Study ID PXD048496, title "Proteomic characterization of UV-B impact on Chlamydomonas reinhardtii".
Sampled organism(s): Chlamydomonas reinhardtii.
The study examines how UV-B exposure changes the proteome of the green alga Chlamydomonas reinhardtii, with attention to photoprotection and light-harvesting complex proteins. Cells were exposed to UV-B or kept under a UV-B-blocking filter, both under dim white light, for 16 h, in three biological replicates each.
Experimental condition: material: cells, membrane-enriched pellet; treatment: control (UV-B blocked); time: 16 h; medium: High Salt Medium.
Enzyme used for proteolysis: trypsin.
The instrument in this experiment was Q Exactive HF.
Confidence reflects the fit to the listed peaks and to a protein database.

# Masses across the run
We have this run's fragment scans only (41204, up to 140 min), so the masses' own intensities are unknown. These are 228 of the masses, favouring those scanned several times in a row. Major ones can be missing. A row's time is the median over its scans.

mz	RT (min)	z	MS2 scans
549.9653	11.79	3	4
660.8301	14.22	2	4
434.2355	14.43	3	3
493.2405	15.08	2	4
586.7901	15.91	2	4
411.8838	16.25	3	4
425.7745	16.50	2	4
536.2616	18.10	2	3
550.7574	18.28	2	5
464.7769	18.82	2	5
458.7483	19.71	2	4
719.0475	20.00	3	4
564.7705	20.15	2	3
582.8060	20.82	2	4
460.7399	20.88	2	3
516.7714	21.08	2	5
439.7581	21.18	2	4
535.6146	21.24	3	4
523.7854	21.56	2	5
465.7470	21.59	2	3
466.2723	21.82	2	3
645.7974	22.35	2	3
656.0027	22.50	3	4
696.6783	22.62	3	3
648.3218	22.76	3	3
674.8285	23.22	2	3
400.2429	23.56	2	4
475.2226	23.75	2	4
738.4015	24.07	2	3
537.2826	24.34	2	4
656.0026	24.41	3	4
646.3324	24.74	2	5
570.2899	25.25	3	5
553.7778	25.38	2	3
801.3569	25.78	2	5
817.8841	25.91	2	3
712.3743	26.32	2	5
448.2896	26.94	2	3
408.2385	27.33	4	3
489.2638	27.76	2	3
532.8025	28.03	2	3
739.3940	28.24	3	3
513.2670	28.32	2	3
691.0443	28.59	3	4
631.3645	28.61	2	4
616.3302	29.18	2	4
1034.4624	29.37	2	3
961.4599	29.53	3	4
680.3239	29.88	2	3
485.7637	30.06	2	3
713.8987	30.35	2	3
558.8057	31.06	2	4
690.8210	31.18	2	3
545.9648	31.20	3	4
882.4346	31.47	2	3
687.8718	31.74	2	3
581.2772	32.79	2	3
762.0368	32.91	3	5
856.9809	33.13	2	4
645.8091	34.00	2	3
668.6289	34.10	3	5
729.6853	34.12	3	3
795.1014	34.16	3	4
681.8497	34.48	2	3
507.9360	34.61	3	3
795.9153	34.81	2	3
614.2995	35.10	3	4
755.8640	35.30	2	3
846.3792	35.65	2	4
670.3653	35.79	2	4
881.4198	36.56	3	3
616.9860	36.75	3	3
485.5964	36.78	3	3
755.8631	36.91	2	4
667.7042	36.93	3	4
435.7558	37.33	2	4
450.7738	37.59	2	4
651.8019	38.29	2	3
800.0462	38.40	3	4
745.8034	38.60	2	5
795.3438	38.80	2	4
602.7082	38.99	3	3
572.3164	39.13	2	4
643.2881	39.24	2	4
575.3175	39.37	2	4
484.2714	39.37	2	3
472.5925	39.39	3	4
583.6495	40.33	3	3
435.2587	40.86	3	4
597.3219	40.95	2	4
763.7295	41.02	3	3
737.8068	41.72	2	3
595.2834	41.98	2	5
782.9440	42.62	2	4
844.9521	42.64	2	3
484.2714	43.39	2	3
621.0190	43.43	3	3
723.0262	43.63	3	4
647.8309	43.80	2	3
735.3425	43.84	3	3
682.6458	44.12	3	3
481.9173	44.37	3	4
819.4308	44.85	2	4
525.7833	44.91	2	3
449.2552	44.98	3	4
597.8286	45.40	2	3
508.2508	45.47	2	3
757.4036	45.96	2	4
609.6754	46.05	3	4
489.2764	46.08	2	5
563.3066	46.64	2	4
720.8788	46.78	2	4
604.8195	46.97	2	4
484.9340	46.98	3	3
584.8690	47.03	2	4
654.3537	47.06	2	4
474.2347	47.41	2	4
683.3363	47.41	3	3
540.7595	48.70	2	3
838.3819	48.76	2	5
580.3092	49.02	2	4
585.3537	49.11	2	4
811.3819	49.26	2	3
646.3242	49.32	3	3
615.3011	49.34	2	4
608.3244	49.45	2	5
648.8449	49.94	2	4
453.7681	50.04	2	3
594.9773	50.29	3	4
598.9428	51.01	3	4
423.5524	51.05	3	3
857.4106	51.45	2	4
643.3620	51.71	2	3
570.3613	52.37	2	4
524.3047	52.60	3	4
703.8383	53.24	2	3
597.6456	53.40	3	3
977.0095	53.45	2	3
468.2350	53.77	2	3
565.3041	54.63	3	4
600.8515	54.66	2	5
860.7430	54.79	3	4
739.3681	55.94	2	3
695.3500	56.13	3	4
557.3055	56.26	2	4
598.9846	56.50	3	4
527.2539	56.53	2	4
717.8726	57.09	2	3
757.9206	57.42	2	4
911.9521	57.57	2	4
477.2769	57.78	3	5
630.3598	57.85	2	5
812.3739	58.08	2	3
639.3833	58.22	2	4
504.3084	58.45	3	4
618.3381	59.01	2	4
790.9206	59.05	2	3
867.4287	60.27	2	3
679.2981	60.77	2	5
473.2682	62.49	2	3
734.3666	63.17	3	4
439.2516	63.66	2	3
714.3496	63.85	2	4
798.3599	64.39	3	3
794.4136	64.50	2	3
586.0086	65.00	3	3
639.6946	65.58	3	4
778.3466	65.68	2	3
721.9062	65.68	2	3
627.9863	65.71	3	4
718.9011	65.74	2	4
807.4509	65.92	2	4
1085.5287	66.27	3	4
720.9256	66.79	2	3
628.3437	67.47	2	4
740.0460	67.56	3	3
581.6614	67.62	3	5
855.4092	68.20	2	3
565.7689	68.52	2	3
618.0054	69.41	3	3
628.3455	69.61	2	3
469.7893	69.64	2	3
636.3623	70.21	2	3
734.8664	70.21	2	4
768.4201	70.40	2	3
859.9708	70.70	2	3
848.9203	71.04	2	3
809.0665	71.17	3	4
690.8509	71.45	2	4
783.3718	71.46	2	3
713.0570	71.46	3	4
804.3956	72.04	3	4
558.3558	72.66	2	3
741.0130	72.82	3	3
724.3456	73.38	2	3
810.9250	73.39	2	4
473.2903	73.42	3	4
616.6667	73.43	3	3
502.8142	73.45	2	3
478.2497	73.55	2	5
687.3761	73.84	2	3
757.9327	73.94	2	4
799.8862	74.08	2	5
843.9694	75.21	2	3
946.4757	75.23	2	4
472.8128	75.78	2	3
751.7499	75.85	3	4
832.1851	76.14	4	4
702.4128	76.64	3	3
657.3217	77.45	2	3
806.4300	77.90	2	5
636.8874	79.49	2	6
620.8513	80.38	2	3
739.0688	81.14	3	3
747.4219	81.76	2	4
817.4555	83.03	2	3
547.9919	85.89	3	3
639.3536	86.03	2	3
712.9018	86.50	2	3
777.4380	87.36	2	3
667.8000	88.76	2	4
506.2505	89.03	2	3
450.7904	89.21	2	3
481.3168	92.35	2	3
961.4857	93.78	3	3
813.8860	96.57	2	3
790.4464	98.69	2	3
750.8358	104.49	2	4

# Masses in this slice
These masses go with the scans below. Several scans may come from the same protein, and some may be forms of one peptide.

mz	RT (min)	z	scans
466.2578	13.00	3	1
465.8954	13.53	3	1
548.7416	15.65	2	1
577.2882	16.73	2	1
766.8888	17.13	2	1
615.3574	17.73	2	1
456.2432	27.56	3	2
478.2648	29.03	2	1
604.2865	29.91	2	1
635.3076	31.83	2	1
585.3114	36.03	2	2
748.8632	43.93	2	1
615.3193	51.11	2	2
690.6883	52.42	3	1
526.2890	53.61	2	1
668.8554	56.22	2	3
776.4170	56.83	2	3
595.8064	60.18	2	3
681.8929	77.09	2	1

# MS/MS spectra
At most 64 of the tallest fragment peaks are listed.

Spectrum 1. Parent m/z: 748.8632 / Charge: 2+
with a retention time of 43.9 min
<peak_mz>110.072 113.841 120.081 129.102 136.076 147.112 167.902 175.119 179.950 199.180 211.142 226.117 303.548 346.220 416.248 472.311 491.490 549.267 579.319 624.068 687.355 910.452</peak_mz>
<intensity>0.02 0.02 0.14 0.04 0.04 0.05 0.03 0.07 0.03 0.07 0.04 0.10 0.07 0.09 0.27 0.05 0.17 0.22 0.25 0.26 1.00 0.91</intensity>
Candidate: no confident match

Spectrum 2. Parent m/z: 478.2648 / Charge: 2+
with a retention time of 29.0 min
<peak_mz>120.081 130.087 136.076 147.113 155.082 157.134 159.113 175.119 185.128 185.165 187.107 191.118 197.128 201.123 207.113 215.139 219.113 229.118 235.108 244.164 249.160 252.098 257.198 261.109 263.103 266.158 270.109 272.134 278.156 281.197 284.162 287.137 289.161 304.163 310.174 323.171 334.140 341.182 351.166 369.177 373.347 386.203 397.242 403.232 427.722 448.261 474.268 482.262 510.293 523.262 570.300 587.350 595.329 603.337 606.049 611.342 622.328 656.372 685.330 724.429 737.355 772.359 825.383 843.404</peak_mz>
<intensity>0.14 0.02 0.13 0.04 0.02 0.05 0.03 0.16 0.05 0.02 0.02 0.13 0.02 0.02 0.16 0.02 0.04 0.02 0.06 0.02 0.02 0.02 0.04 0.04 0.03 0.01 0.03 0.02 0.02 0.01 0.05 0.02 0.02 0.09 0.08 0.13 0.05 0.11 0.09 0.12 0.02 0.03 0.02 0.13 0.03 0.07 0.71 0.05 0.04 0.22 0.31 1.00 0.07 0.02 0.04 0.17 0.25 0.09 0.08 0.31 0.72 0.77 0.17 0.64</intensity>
Candidate: [Gln->pyro-Glu]-QASVLAVER
Reliability: very strong
Close rivals: none
Labelled peaks: 155.082 [a(2)], 175.119 [y(1)], 252.098 [b(3)-H2O], 270.109 [b(3)], 287.137 [y(2)-NH3], 304.163 [y(2)], 341.182 [a(4)], 351.166 [b(4)-H2O], 369.177 [b(4)], 386.203 [y(3)-NH3], 403.232 [y(3)], 474.268 [y(4)], 482.262 [b(5)], 587.350 [y(5)]

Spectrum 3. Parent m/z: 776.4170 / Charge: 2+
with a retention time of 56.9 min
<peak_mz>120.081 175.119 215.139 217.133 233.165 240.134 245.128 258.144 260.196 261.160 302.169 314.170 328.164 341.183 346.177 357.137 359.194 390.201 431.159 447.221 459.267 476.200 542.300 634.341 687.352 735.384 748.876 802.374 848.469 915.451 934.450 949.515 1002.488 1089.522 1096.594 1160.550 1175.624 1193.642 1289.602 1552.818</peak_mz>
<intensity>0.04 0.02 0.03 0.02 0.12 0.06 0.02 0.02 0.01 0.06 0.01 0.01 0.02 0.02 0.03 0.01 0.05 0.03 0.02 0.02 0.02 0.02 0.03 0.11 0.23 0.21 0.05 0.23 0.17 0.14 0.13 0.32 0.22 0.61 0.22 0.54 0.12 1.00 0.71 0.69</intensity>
Candidate: GSITPFTLTGTTDIK
Reliability: very strong
Close rivals: none
Labelled peaks: 120.081 [imm. F], 240.134 [b(3)-H2O], 258.144 [b(3)], 260.196 [y(2)], 302.169 [SIT internal], 328.164 [TPF-H2O internal], 341.183 [b(4)-H2O], 346.177 [TPF internal], 359.194 [b(4)], 447.221 [TPFT internal], 634.341 [y(6)], 735.384 [y(7)], 848.469 [y(8)], 949.515 [y(9)], 1096.594 [y(10)], 1175.624 [y(11)-H2O], 1193.642 [y(11)]

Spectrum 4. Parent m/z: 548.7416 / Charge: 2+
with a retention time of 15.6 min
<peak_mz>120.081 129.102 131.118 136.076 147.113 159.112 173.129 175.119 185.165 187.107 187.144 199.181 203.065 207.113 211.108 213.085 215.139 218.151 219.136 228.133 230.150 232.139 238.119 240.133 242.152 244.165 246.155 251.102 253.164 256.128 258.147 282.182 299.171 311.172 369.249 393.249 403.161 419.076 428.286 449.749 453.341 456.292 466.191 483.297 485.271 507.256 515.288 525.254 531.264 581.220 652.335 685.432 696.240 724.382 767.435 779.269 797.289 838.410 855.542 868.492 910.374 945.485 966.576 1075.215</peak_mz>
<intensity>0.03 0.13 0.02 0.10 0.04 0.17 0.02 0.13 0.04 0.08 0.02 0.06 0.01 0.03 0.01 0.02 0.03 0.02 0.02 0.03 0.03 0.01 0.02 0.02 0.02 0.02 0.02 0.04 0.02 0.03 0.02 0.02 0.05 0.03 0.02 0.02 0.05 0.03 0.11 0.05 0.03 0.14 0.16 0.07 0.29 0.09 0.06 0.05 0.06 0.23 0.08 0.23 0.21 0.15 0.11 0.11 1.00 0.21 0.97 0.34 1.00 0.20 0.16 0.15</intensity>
Candidate: SVLTDDC[Carbamidomethyl]MR
Reliability: very strong
Close rivals: none
Labelled peaks: 159.112 [a(2)], 175.119 [y(1)], 187.107 [b(2)], 187.144 [LT-CO internal], 215.139 [LT internal], 282.182 [b(3)-H2O], 466.191 [y(3)], 581.220 [y(4)], 696.240 [y(5)], 797.289 [y(6)], 910.374 [y(7)]

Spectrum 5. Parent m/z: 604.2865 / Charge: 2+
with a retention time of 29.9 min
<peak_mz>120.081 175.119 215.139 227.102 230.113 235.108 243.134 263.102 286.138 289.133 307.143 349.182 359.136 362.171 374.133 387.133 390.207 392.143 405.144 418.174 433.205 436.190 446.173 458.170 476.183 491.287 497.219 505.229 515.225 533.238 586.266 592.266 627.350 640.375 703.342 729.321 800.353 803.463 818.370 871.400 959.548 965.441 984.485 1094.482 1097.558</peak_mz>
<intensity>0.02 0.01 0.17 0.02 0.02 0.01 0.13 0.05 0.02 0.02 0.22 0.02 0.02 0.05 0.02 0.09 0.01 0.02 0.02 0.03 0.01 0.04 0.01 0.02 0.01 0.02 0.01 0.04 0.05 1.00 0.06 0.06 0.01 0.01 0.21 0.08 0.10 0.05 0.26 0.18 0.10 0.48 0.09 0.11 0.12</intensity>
Candidate: LEFDVAPEC[Carbamidomethyl]K
Reliability: very strong
Close rivals: none
Labelled peaks: 120.081 [imm. F], 215.139 [a(2)], 227.102 [PE internal], 235.108 [FD-CO internal], 243.134 [b(2)], 263.102 [FD internal], 286.138 [DVA internal], 289.133 [y(2)-H2O], 307.143 [y(2)], 362.171 [FDV internal], 374.133 [EFD-H2O internal], 387.133 [PEC[Carbamidomethyl] internal], 390.207 [b(3)], 392.143 [EFD internal], 418.174 [y(3)-H2O], 433.205 [FDVA internal], 436.190 [y(3)], 458.170 [APEC[Carbamidomethyl] internal], 505.229 [b(4)], 515.225 [y(4)-H2O], 533.238 [y(4)], 586.266 [y(5)-H2O], 703.342 [y(6)], 800.353 [y(7)-H2O], 818.370 [y(7)], 965.441 [y(8)], 1094.482 [y(9)]
Probably co-isolated: TQTLDGVIIAAHGADSSR [z=3] - 175.119 [y(1)], 230.113 [b(2)], 349.182 [y(3)], 592.266 [y(6)], 871.400 [y(9)], 984.485 [y(10)]

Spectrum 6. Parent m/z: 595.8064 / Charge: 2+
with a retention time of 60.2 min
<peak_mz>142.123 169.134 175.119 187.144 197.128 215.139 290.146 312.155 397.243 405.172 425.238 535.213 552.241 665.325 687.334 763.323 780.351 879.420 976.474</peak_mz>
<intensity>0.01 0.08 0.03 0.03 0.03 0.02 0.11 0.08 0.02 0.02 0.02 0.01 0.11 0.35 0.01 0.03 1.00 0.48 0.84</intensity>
Candidate: LTPVDLFDDR
Reliability: very strong
Close rivals: none
Labelled peaks: 175.119 [y(1)], 187.144 [a(2)], 197.128 [b(2)-H2O], 215.139 [b(2)], 290.146 [y(2)], 312.155 [PVD internal], 405.172 [y(3)], 425.238 [PVDL internal], 535.213 [y(4)-NH3], 552.241 [y(4)], 665.325 [y(5)], 687.334 [PVDLFD internal], 763.323 [y(6)-NH3], 780.351 [y(6)], 879.420 [y(7)], 976.474 [y(8)]

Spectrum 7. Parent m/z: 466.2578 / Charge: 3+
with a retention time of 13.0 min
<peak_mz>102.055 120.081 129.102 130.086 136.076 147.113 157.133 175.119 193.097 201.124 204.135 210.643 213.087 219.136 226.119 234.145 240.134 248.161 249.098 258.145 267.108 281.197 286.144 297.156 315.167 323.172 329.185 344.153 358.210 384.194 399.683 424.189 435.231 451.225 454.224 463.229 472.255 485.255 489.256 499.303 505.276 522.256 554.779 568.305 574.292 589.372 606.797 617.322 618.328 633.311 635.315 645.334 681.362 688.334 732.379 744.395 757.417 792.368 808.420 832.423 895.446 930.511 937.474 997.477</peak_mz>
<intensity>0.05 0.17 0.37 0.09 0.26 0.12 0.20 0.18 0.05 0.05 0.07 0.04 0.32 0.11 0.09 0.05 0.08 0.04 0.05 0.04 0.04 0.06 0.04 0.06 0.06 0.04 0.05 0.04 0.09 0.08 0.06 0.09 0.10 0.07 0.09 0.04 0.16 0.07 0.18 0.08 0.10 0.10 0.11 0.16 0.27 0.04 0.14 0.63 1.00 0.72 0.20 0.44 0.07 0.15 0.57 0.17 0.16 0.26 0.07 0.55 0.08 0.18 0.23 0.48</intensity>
Candidate: ALPATAQVANQQGK
Reliability: strong
Close rivals: none
Labelled peaks: 129.102 [y(1)-H2O], 130.086 [y(1)-NH3], 147.113 [y(1)], 157.133 [a(2)], 204.135 [y(2)], 315.167 [y(3)-NH3], 323.172 [y(6)^2+], 472.255 [y(9)^2+], 574.292 [y(5)], 645.334 [y(6)], 744.395 [y(7)]

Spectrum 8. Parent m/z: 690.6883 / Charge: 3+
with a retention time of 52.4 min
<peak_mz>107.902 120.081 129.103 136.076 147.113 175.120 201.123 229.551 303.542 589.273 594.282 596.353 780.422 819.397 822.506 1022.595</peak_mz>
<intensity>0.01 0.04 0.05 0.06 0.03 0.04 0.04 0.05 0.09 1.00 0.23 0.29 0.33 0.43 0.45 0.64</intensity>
Candidate: [Gln->pyro-Glu]-QGLQKIELEATSTVPGQC[Carbamidomethyl]K
Reliability: weak
Close rivals: none
Labelled peaks: 129.103 [y(1)-H2O], 147.113 [y(1)], 589.273 [y(5)], 780.422 [b(7)]

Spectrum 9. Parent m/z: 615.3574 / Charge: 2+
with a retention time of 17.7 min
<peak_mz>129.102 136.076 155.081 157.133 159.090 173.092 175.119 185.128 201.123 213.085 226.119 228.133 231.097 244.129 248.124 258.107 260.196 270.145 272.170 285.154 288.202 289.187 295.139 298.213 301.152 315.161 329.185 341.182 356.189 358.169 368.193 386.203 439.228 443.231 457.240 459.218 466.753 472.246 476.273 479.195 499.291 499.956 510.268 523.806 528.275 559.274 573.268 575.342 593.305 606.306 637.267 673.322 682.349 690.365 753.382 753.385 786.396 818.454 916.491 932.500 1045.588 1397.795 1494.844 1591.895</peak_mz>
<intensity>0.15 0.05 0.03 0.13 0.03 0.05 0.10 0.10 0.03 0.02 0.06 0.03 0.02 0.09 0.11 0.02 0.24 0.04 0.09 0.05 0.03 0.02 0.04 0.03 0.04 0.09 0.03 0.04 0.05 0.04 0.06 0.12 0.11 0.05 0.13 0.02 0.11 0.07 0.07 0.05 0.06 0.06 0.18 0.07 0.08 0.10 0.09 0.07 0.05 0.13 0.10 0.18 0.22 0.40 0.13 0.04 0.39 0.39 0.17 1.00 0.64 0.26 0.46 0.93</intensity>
Candidate: ALINKDVTDLK
Reliability: very strong
Close rivals: none
Labelled peaks: 129.102 [y(1)-H2O], 157.133 [a(2)], 185.128 [b(2)], 260.196 [y(2)], 298.213 [b(3)], 358.169 [NKD internal], 457.240 [NKDV internal], 466.753 [y(8)^2+], 476.273 [y(4)], 575.342 [y(5)], 690.365 [y(6)], 818.454 [y(7)], 932.500 [y(8)], 1045.588 [y(9)]

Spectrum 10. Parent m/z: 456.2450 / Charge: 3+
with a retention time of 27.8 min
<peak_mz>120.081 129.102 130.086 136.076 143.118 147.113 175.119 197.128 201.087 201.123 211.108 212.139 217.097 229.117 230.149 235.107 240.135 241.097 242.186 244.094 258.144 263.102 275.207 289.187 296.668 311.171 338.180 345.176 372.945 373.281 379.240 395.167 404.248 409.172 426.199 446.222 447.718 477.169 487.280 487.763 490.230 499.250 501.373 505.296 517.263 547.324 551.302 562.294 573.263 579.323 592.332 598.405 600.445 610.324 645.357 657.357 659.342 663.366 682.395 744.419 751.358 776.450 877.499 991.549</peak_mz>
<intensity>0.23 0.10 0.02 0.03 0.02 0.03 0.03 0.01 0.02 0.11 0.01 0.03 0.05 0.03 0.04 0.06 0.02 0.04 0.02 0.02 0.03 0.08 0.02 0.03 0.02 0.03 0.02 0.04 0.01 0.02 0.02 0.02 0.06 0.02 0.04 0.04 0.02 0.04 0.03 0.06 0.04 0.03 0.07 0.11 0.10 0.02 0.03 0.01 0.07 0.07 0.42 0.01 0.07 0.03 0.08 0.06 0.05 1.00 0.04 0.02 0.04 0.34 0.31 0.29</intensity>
Candidate: FDLNTLASTKEK
Reliability: very strong
Close rivals: none
Labelled peaks: 120.081 [imm. F], 129.102 [y(1)-H2O], 130.086 [y(1)-NH3], 147.113 [y(1)], 201.123 [DL-CO internal], 212.139 [TK-H2O internal], 229.117 [DL internal], 230.149 [TK internal], 235.107 [a(2)], 258.144 [y(2)-H2O], 263.102 [b(2)], 296.668 [y(5)^2+], 404.248 [y(3)], 446.222 [STKE internal], 487.280 [y(4)-H2O], 487.763 [y(9)-NH3^2+], 490.230 [b(4)], 505.296 [y(4)], 573.263 [b(5)-H2O], 592.332 [y(5)], 610.324 [y(11)^2+], 645.357 [y(6)-H2O], 663.366 [y(6)], 776.450 [y(7)], 877.499 [y(8)], 991.549 [y(9)]

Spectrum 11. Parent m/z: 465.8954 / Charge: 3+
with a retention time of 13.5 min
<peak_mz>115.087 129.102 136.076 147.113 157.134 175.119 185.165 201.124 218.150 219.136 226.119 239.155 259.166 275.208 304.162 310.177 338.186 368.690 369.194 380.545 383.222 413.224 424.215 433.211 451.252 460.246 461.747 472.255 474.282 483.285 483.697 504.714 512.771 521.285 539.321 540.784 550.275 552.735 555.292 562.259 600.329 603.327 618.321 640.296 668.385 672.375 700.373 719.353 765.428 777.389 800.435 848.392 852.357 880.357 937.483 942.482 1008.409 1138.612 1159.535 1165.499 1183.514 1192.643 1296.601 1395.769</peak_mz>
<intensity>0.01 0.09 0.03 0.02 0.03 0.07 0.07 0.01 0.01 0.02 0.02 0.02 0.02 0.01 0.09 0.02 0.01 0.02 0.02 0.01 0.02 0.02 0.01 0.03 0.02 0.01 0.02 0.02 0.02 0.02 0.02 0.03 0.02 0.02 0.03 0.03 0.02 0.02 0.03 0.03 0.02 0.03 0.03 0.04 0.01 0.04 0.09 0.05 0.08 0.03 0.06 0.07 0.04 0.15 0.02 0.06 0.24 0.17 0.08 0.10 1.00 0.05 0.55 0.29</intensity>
Candidate: VLGTC[Carbamidomethyl]ERFEER
Reliability: very strong
Close rivals: none
Labelled peaks: 175.119 [y(1)], 185.165 [a(2)], 304.162 [y(2)], 368.690 [y(5)^2+], 504.714 [y(7)-NH3^2+], 562.259 [y(4)-H2O], 640.296 [y(10)-NH3^2+], 719.353 [y(5)-NH3], 848.392 [y(6)-NH3], 1165.499 [y(9)-H2O], 1183.514 [y(9)], 1296.601 [y(10)]

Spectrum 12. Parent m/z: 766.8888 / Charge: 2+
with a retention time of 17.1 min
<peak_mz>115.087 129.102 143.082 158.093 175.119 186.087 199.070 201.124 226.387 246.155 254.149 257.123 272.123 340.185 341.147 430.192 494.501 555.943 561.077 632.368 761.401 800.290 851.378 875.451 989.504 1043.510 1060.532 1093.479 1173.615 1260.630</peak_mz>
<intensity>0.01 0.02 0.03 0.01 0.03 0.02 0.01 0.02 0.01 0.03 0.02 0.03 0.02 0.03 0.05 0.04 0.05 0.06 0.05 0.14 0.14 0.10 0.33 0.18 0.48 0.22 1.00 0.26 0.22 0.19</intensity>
Candidate: AAESLANNETTALAR via the M+1 peak
Reliability: very strong
Close rivals: none
Labelled peaks: 115.087 [a(2)], 143.082 [b(2)], 158.093 [y(1)-NH3], 175.119 [y(1)], 186.087 [AN internal], 201.124 [SL internal], 246.155 [y(2)], 272.123 [b(3)], 341.147 [b(4)-H2O], 632.368 [y(6)], 761.401 [y(7)], 875.451 [y(8)], 989.504 [y(9)], 1043.510 [y(10)-NH3], 1060.532 [y(10)], 1173.615 [y(11)], 1260.630 [y(12)]

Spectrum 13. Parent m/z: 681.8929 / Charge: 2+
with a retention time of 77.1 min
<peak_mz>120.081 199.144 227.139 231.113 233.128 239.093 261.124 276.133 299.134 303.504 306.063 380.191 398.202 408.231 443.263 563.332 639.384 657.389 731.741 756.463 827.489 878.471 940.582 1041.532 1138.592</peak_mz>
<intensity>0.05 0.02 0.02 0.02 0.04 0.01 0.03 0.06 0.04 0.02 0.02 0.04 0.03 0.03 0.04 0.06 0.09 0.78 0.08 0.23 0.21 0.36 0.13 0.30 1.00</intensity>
Candidate: GAFFLAVPGGSVLK
Reliability: strong
Close rivals: none
Labelled peaks: 120.081 [imm. F], 276.133 [b(3)], 299.134 [PGGS internal], 398.202 [PGGSV internal], 639.384 [y(7)-H2O], 657.389 [y(7)], 756.463 [y(8)], 827.489 [y(9)], 940.582 [y(10)]

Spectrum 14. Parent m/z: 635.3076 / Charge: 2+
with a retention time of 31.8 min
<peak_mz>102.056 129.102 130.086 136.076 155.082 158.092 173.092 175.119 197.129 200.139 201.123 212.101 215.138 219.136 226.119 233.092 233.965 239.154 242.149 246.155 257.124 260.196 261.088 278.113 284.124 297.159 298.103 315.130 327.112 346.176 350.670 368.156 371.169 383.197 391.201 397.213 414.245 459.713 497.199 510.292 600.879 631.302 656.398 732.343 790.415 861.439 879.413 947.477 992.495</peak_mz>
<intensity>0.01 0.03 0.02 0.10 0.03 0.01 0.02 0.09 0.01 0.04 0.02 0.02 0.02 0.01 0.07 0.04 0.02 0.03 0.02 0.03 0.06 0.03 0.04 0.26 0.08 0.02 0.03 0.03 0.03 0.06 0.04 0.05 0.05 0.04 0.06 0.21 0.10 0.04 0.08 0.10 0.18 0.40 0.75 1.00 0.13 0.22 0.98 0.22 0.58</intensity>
Candidate: YNLFTGC[Carbamidomethyl]PAAR
Reliability: very strong
Close rivals: none
Labelled peaks: 136.076 [imm. Y], 158.092 [y(1)-NH3], 175.119 [y(1)], 246.155 [y(2)], 261.088 [b(2)-NH3], 278.113 [b(2)], 391.201 [b(3)], 397.213 [y(4)-NH3], 414.245 [y(4)], 631.302 [y(6)], 732.343 [y(7)], 879.413 [y(8)], 992.495 [y(9)]

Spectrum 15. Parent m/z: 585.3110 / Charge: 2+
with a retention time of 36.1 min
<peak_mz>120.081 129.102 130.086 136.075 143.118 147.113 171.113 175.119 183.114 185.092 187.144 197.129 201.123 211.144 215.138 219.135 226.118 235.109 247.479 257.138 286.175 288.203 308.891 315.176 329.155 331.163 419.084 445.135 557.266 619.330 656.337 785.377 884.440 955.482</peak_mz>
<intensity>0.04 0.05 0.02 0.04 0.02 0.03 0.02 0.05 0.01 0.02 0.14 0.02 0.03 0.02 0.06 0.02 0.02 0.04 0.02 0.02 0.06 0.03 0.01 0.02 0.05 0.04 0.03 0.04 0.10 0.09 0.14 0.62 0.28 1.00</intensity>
Candidate: TIAVEVLDN[Ammonia-loss]GR
Reliability: moderate
Close rivals: none
Labelled peaks: 143.118 [AV-CO internal], 171.113 [AV internal], 175.119 [y(1)], 187.144 [a(2)], 197.129 [b(2)-H2O], 215.138 [b(2)], 286.175 [b(3)], 329.155 [y(3)], 557.266 [y(5)], 656.337 [y(6)], 785.377 [y(7)], 884.440 [y(8)], 955.482 [y(9)]

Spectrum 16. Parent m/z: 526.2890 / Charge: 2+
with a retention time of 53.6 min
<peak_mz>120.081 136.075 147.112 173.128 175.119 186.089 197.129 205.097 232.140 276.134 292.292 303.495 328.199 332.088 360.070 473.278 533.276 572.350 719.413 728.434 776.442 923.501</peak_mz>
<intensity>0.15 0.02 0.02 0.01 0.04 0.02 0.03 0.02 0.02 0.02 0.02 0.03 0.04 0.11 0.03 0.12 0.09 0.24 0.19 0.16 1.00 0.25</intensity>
Candidate: GAFGFVQLGR
Reliability: very strong
Close rivals: none
Labelled peaks: 120.081 [imm. F], 175.119 [y(1)], 205.097 [FG internal], 232.140 [y(2)], 276.134 [b(3)], 328.199 [y(3)-NH3], 473.278 [y(4)], 572.350 [y(5)], 719.413 [y(6)], 776.442 [y(7)], 923.501 [y(8)]

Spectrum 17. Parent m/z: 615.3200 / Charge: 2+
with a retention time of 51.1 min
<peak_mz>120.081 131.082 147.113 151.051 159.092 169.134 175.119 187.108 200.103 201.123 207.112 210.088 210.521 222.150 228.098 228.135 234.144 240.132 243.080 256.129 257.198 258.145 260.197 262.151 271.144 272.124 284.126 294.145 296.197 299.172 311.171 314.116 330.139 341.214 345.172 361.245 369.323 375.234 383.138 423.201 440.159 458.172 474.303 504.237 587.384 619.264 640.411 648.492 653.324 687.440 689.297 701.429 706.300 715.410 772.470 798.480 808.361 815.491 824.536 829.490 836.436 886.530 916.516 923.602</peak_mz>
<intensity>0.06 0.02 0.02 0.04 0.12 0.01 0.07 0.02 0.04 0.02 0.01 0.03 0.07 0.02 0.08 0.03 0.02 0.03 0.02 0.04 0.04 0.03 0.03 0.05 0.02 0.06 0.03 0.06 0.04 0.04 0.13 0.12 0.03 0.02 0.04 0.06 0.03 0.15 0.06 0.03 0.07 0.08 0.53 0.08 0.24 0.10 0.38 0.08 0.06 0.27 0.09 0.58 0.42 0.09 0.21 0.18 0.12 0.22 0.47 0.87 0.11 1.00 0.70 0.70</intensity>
Candidate: C[Pyro-carbamidomethyl]VASGANIVLSR
Reliability: moderate
Close rivals: none
Labelled peaks: 175.119 [y(1)], 240.132 [VAS-H2O internal], 243.080 [b(2)], 258.145 [VAS internal], 262.151 [y(2)], 299.172 [ANI internal], 314.116 [b(3)], 330.139 [SGAN internal], 375.234 [y(3)], 383.138 [b(4)-H2O], 440.159 [b(5)-H2O], 458.172 [b(5)], 474.303 [y(4)], 587.384 [y(5)], 701.429 [y(6)], 772.470 [y(7)], 829.490 [y(8)], 916.516 [y(9)]

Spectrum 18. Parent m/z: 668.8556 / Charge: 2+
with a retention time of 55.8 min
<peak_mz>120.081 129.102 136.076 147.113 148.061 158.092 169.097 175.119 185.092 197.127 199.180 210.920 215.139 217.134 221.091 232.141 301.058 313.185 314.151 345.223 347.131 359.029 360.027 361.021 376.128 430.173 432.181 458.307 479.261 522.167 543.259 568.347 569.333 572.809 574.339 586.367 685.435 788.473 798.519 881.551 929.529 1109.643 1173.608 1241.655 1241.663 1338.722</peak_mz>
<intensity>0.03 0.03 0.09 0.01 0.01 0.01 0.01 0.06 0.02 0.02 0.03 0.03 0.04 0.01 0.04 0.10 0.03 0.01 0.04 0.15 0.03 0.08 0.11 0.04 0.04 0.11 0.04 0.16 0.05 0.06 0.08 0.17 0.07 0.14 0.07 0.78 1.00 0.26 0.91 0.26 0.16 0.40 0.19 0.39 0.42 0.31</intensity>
Candidate: YGGNM[Oxidation]LVQLLGR
Reliability: very strong
Close rivals: none
Labelled peaks: 136.076 [imm. Y], 158.092 [y(1)-NH3], 175.119 [y(1)], 221.091 [b(2)], 232.141 [y(2)], 345.223 [y(3)], 376.128 [GGNM[Oxidation] internal], 458.307 [y(4)], 522.167 [b(5)-NH3], 569.333 [y(5)-NH3], 586.367 [y(5)], 685.435 [y(6)], 798.519 [y(7)], 881.551 [y(8)-CH4SO], 1109.643 [y(11)-CH4SO]

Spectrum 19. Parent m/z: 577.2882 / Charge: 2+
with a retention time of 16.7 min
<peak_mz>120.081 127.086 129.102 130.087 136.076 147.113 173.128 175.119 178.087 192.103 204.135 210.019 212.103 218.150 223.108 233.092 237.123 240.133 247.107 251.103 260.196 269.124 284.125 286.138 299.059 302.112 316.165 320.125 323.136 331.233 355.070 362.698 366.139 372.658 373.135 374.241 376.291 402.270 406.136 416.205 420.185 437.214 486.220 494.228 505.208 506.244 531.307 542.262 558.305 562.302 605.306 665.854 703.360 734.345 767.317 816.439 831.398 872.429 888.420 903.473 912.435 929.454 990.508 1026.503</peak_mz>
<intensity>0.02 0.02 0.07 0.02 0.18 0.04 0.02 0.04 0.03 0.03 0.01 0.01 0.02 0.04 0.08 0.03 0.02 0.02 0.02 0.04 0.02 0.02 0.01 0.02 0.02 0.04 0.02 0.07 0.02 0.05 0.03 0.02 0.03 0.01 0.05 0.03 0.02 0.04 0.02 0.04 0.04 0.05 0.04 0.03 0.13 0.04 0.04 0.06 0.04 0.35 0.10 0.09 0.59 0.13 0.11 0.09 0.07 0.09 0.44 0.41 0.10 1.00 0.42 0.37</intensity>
Candidate: YSSLGDEALAK
Reliability: very strong
Close rivals: none
Labelled peaks: 129.102 [y(1)-H2O], 130.087 [y(1)-NH3], 136.076 [imm. Y], 147.113 [y(1)], 218.150 [y(2)], 223.108 [a(2)], 233.092 [b(2)-H2O], 251.103 [b(2)], 286.138 [LGD internal], 320.125 [b(3)-H2O], 331.233 [y(3)], 373.135 [GDEA internal], 402.270 [y(4)], 531.307 [y(5)], 703.360 [y(7)], 816.439 [y(8)], 903.473 [y(9)], 990.508 [y(10)]
Probably co-isolated: YTGPEVEAMR [z=2] - 175.119 [y(1)], 605.306 [y(5)], 734.345 [y(6)], 831.398 [y(7)], 888.420 [y(8)]

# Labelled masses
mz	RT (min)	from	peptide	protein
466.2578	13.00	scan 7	ALPATAQVANQQGK	NADH:ubiquinone reductase (non-electrogenic) (A0A2K3CNE3)
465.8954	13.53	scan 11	VLGTC[Carbamidomethyl]ERFEER	T-complex protein 1 subunit eta (A0A2K3E6E9)
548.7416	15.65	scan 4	SVLTDDC[Carbamidomethyl]MR	NADH:ubiquinone reductase (non-electrogenic) (A0A2K3CNE3)
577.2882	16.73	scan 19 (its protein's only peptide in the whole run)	YSSLGDEALAK	Ysc84 actin-binding domain-containing protein (A8HX11) (rests on one peptide)
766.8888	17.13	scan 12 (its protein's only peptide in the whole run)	AAESLANNETTALAR via the M+1 peak	Uncharacterized protein (A0A2K3D117) (rests on one peptide)
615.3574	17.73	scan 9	ALINKDVTDLK	Pherophorin-C3 protein (Q3HTK4)
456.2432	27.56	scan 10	FDLNTLASTKEK	PSBQ
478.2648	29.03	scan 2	[Gln->pyro-Glu]-QASVLAVER	T-complex protein 1 subunit eta (A0A2K3E6E9)
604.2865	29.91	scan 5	LEFDVAPEC[Carbamidomethyl]K	Pherophorin-C3 protein (Q3HTK4)
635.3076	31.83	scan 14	YNLFTGC[Carbamidomethyl]PAAR	T-complex protein 1 subunit eta (A0A2K3E6E9)
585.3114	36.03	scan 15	TIAVEVLDN[Ammonia-loss]GR (uncertain)	Pherophorin-C3 protein (Q3HTK4), if the peptide is right
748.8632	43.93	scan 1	no label	-
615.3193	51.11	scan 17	C[Pyro-carbamidomethyl]VASGANIVLSR (uncertain)	T-complex protein 1 subunit eta (A0A2K3E6E9), if the peptide is right
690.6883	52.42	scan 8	[Gln->pyro-Glu]-QGLQKIELEATSTVPGQC[Carbamidomethyl]K (uncertain)	Pherophorin-C3 protein (Q3HTK4), if the peptide is right
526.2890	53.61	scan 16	GAFGFVQLGR	Protein kinase domain-containing protein (A0A2K3D8P8)
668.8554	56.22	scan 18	YGGNM[Oxidation]LVQLLGR	Translocon Sec61/SecY plug domain-containing protein (A8IEL6)
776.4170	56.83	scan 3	GSITPFTLTGTTDIK	Pherophorin-C3 protein (Q3HTK4)
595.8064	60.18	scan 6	LTPVDLFDDR	PSBQ
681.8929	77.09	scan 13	GAFFLAVPGGSVLK	Glucosamine/galactosamine-6-phosphate isomerase domain-containing protein (A0A2K3DH97)

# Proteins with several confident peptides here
- Scans 2, 11 and 14: 3 peptides of T-complex protein 1 subunit eta (CHLRE_01g026550v5, A0A2K3E6E9). These scans cover residues 131-139, 346-356 and 363-373 of its 567 residues. Scan 17 may belong here too.
- Scans 3, 5 and 9: 3 peptides of Pherophorin-C3 protein (CHLRE_06g278162v5, Q3HTK4). These scans cover residues 101-110, 116-126 and 355-369 of its 443 residues. Scans 8 and 15 may belong here too.
- Scans 4 and 7: 2 peptides of NADH:ubiquinone reductase (non-electrogenic) (CHLRE_19g750547v5, A0A2K3CNE3). These scans cover residues 371-379 and 525-538 of its 635 residues.
- Scans 6 and 10: 2 peptides of Oxygen-evolving enhancer protein 3, chloroplastic (PSBQ, P12852). These scans cover residues 52-61 and 137-148 of its 199 residues.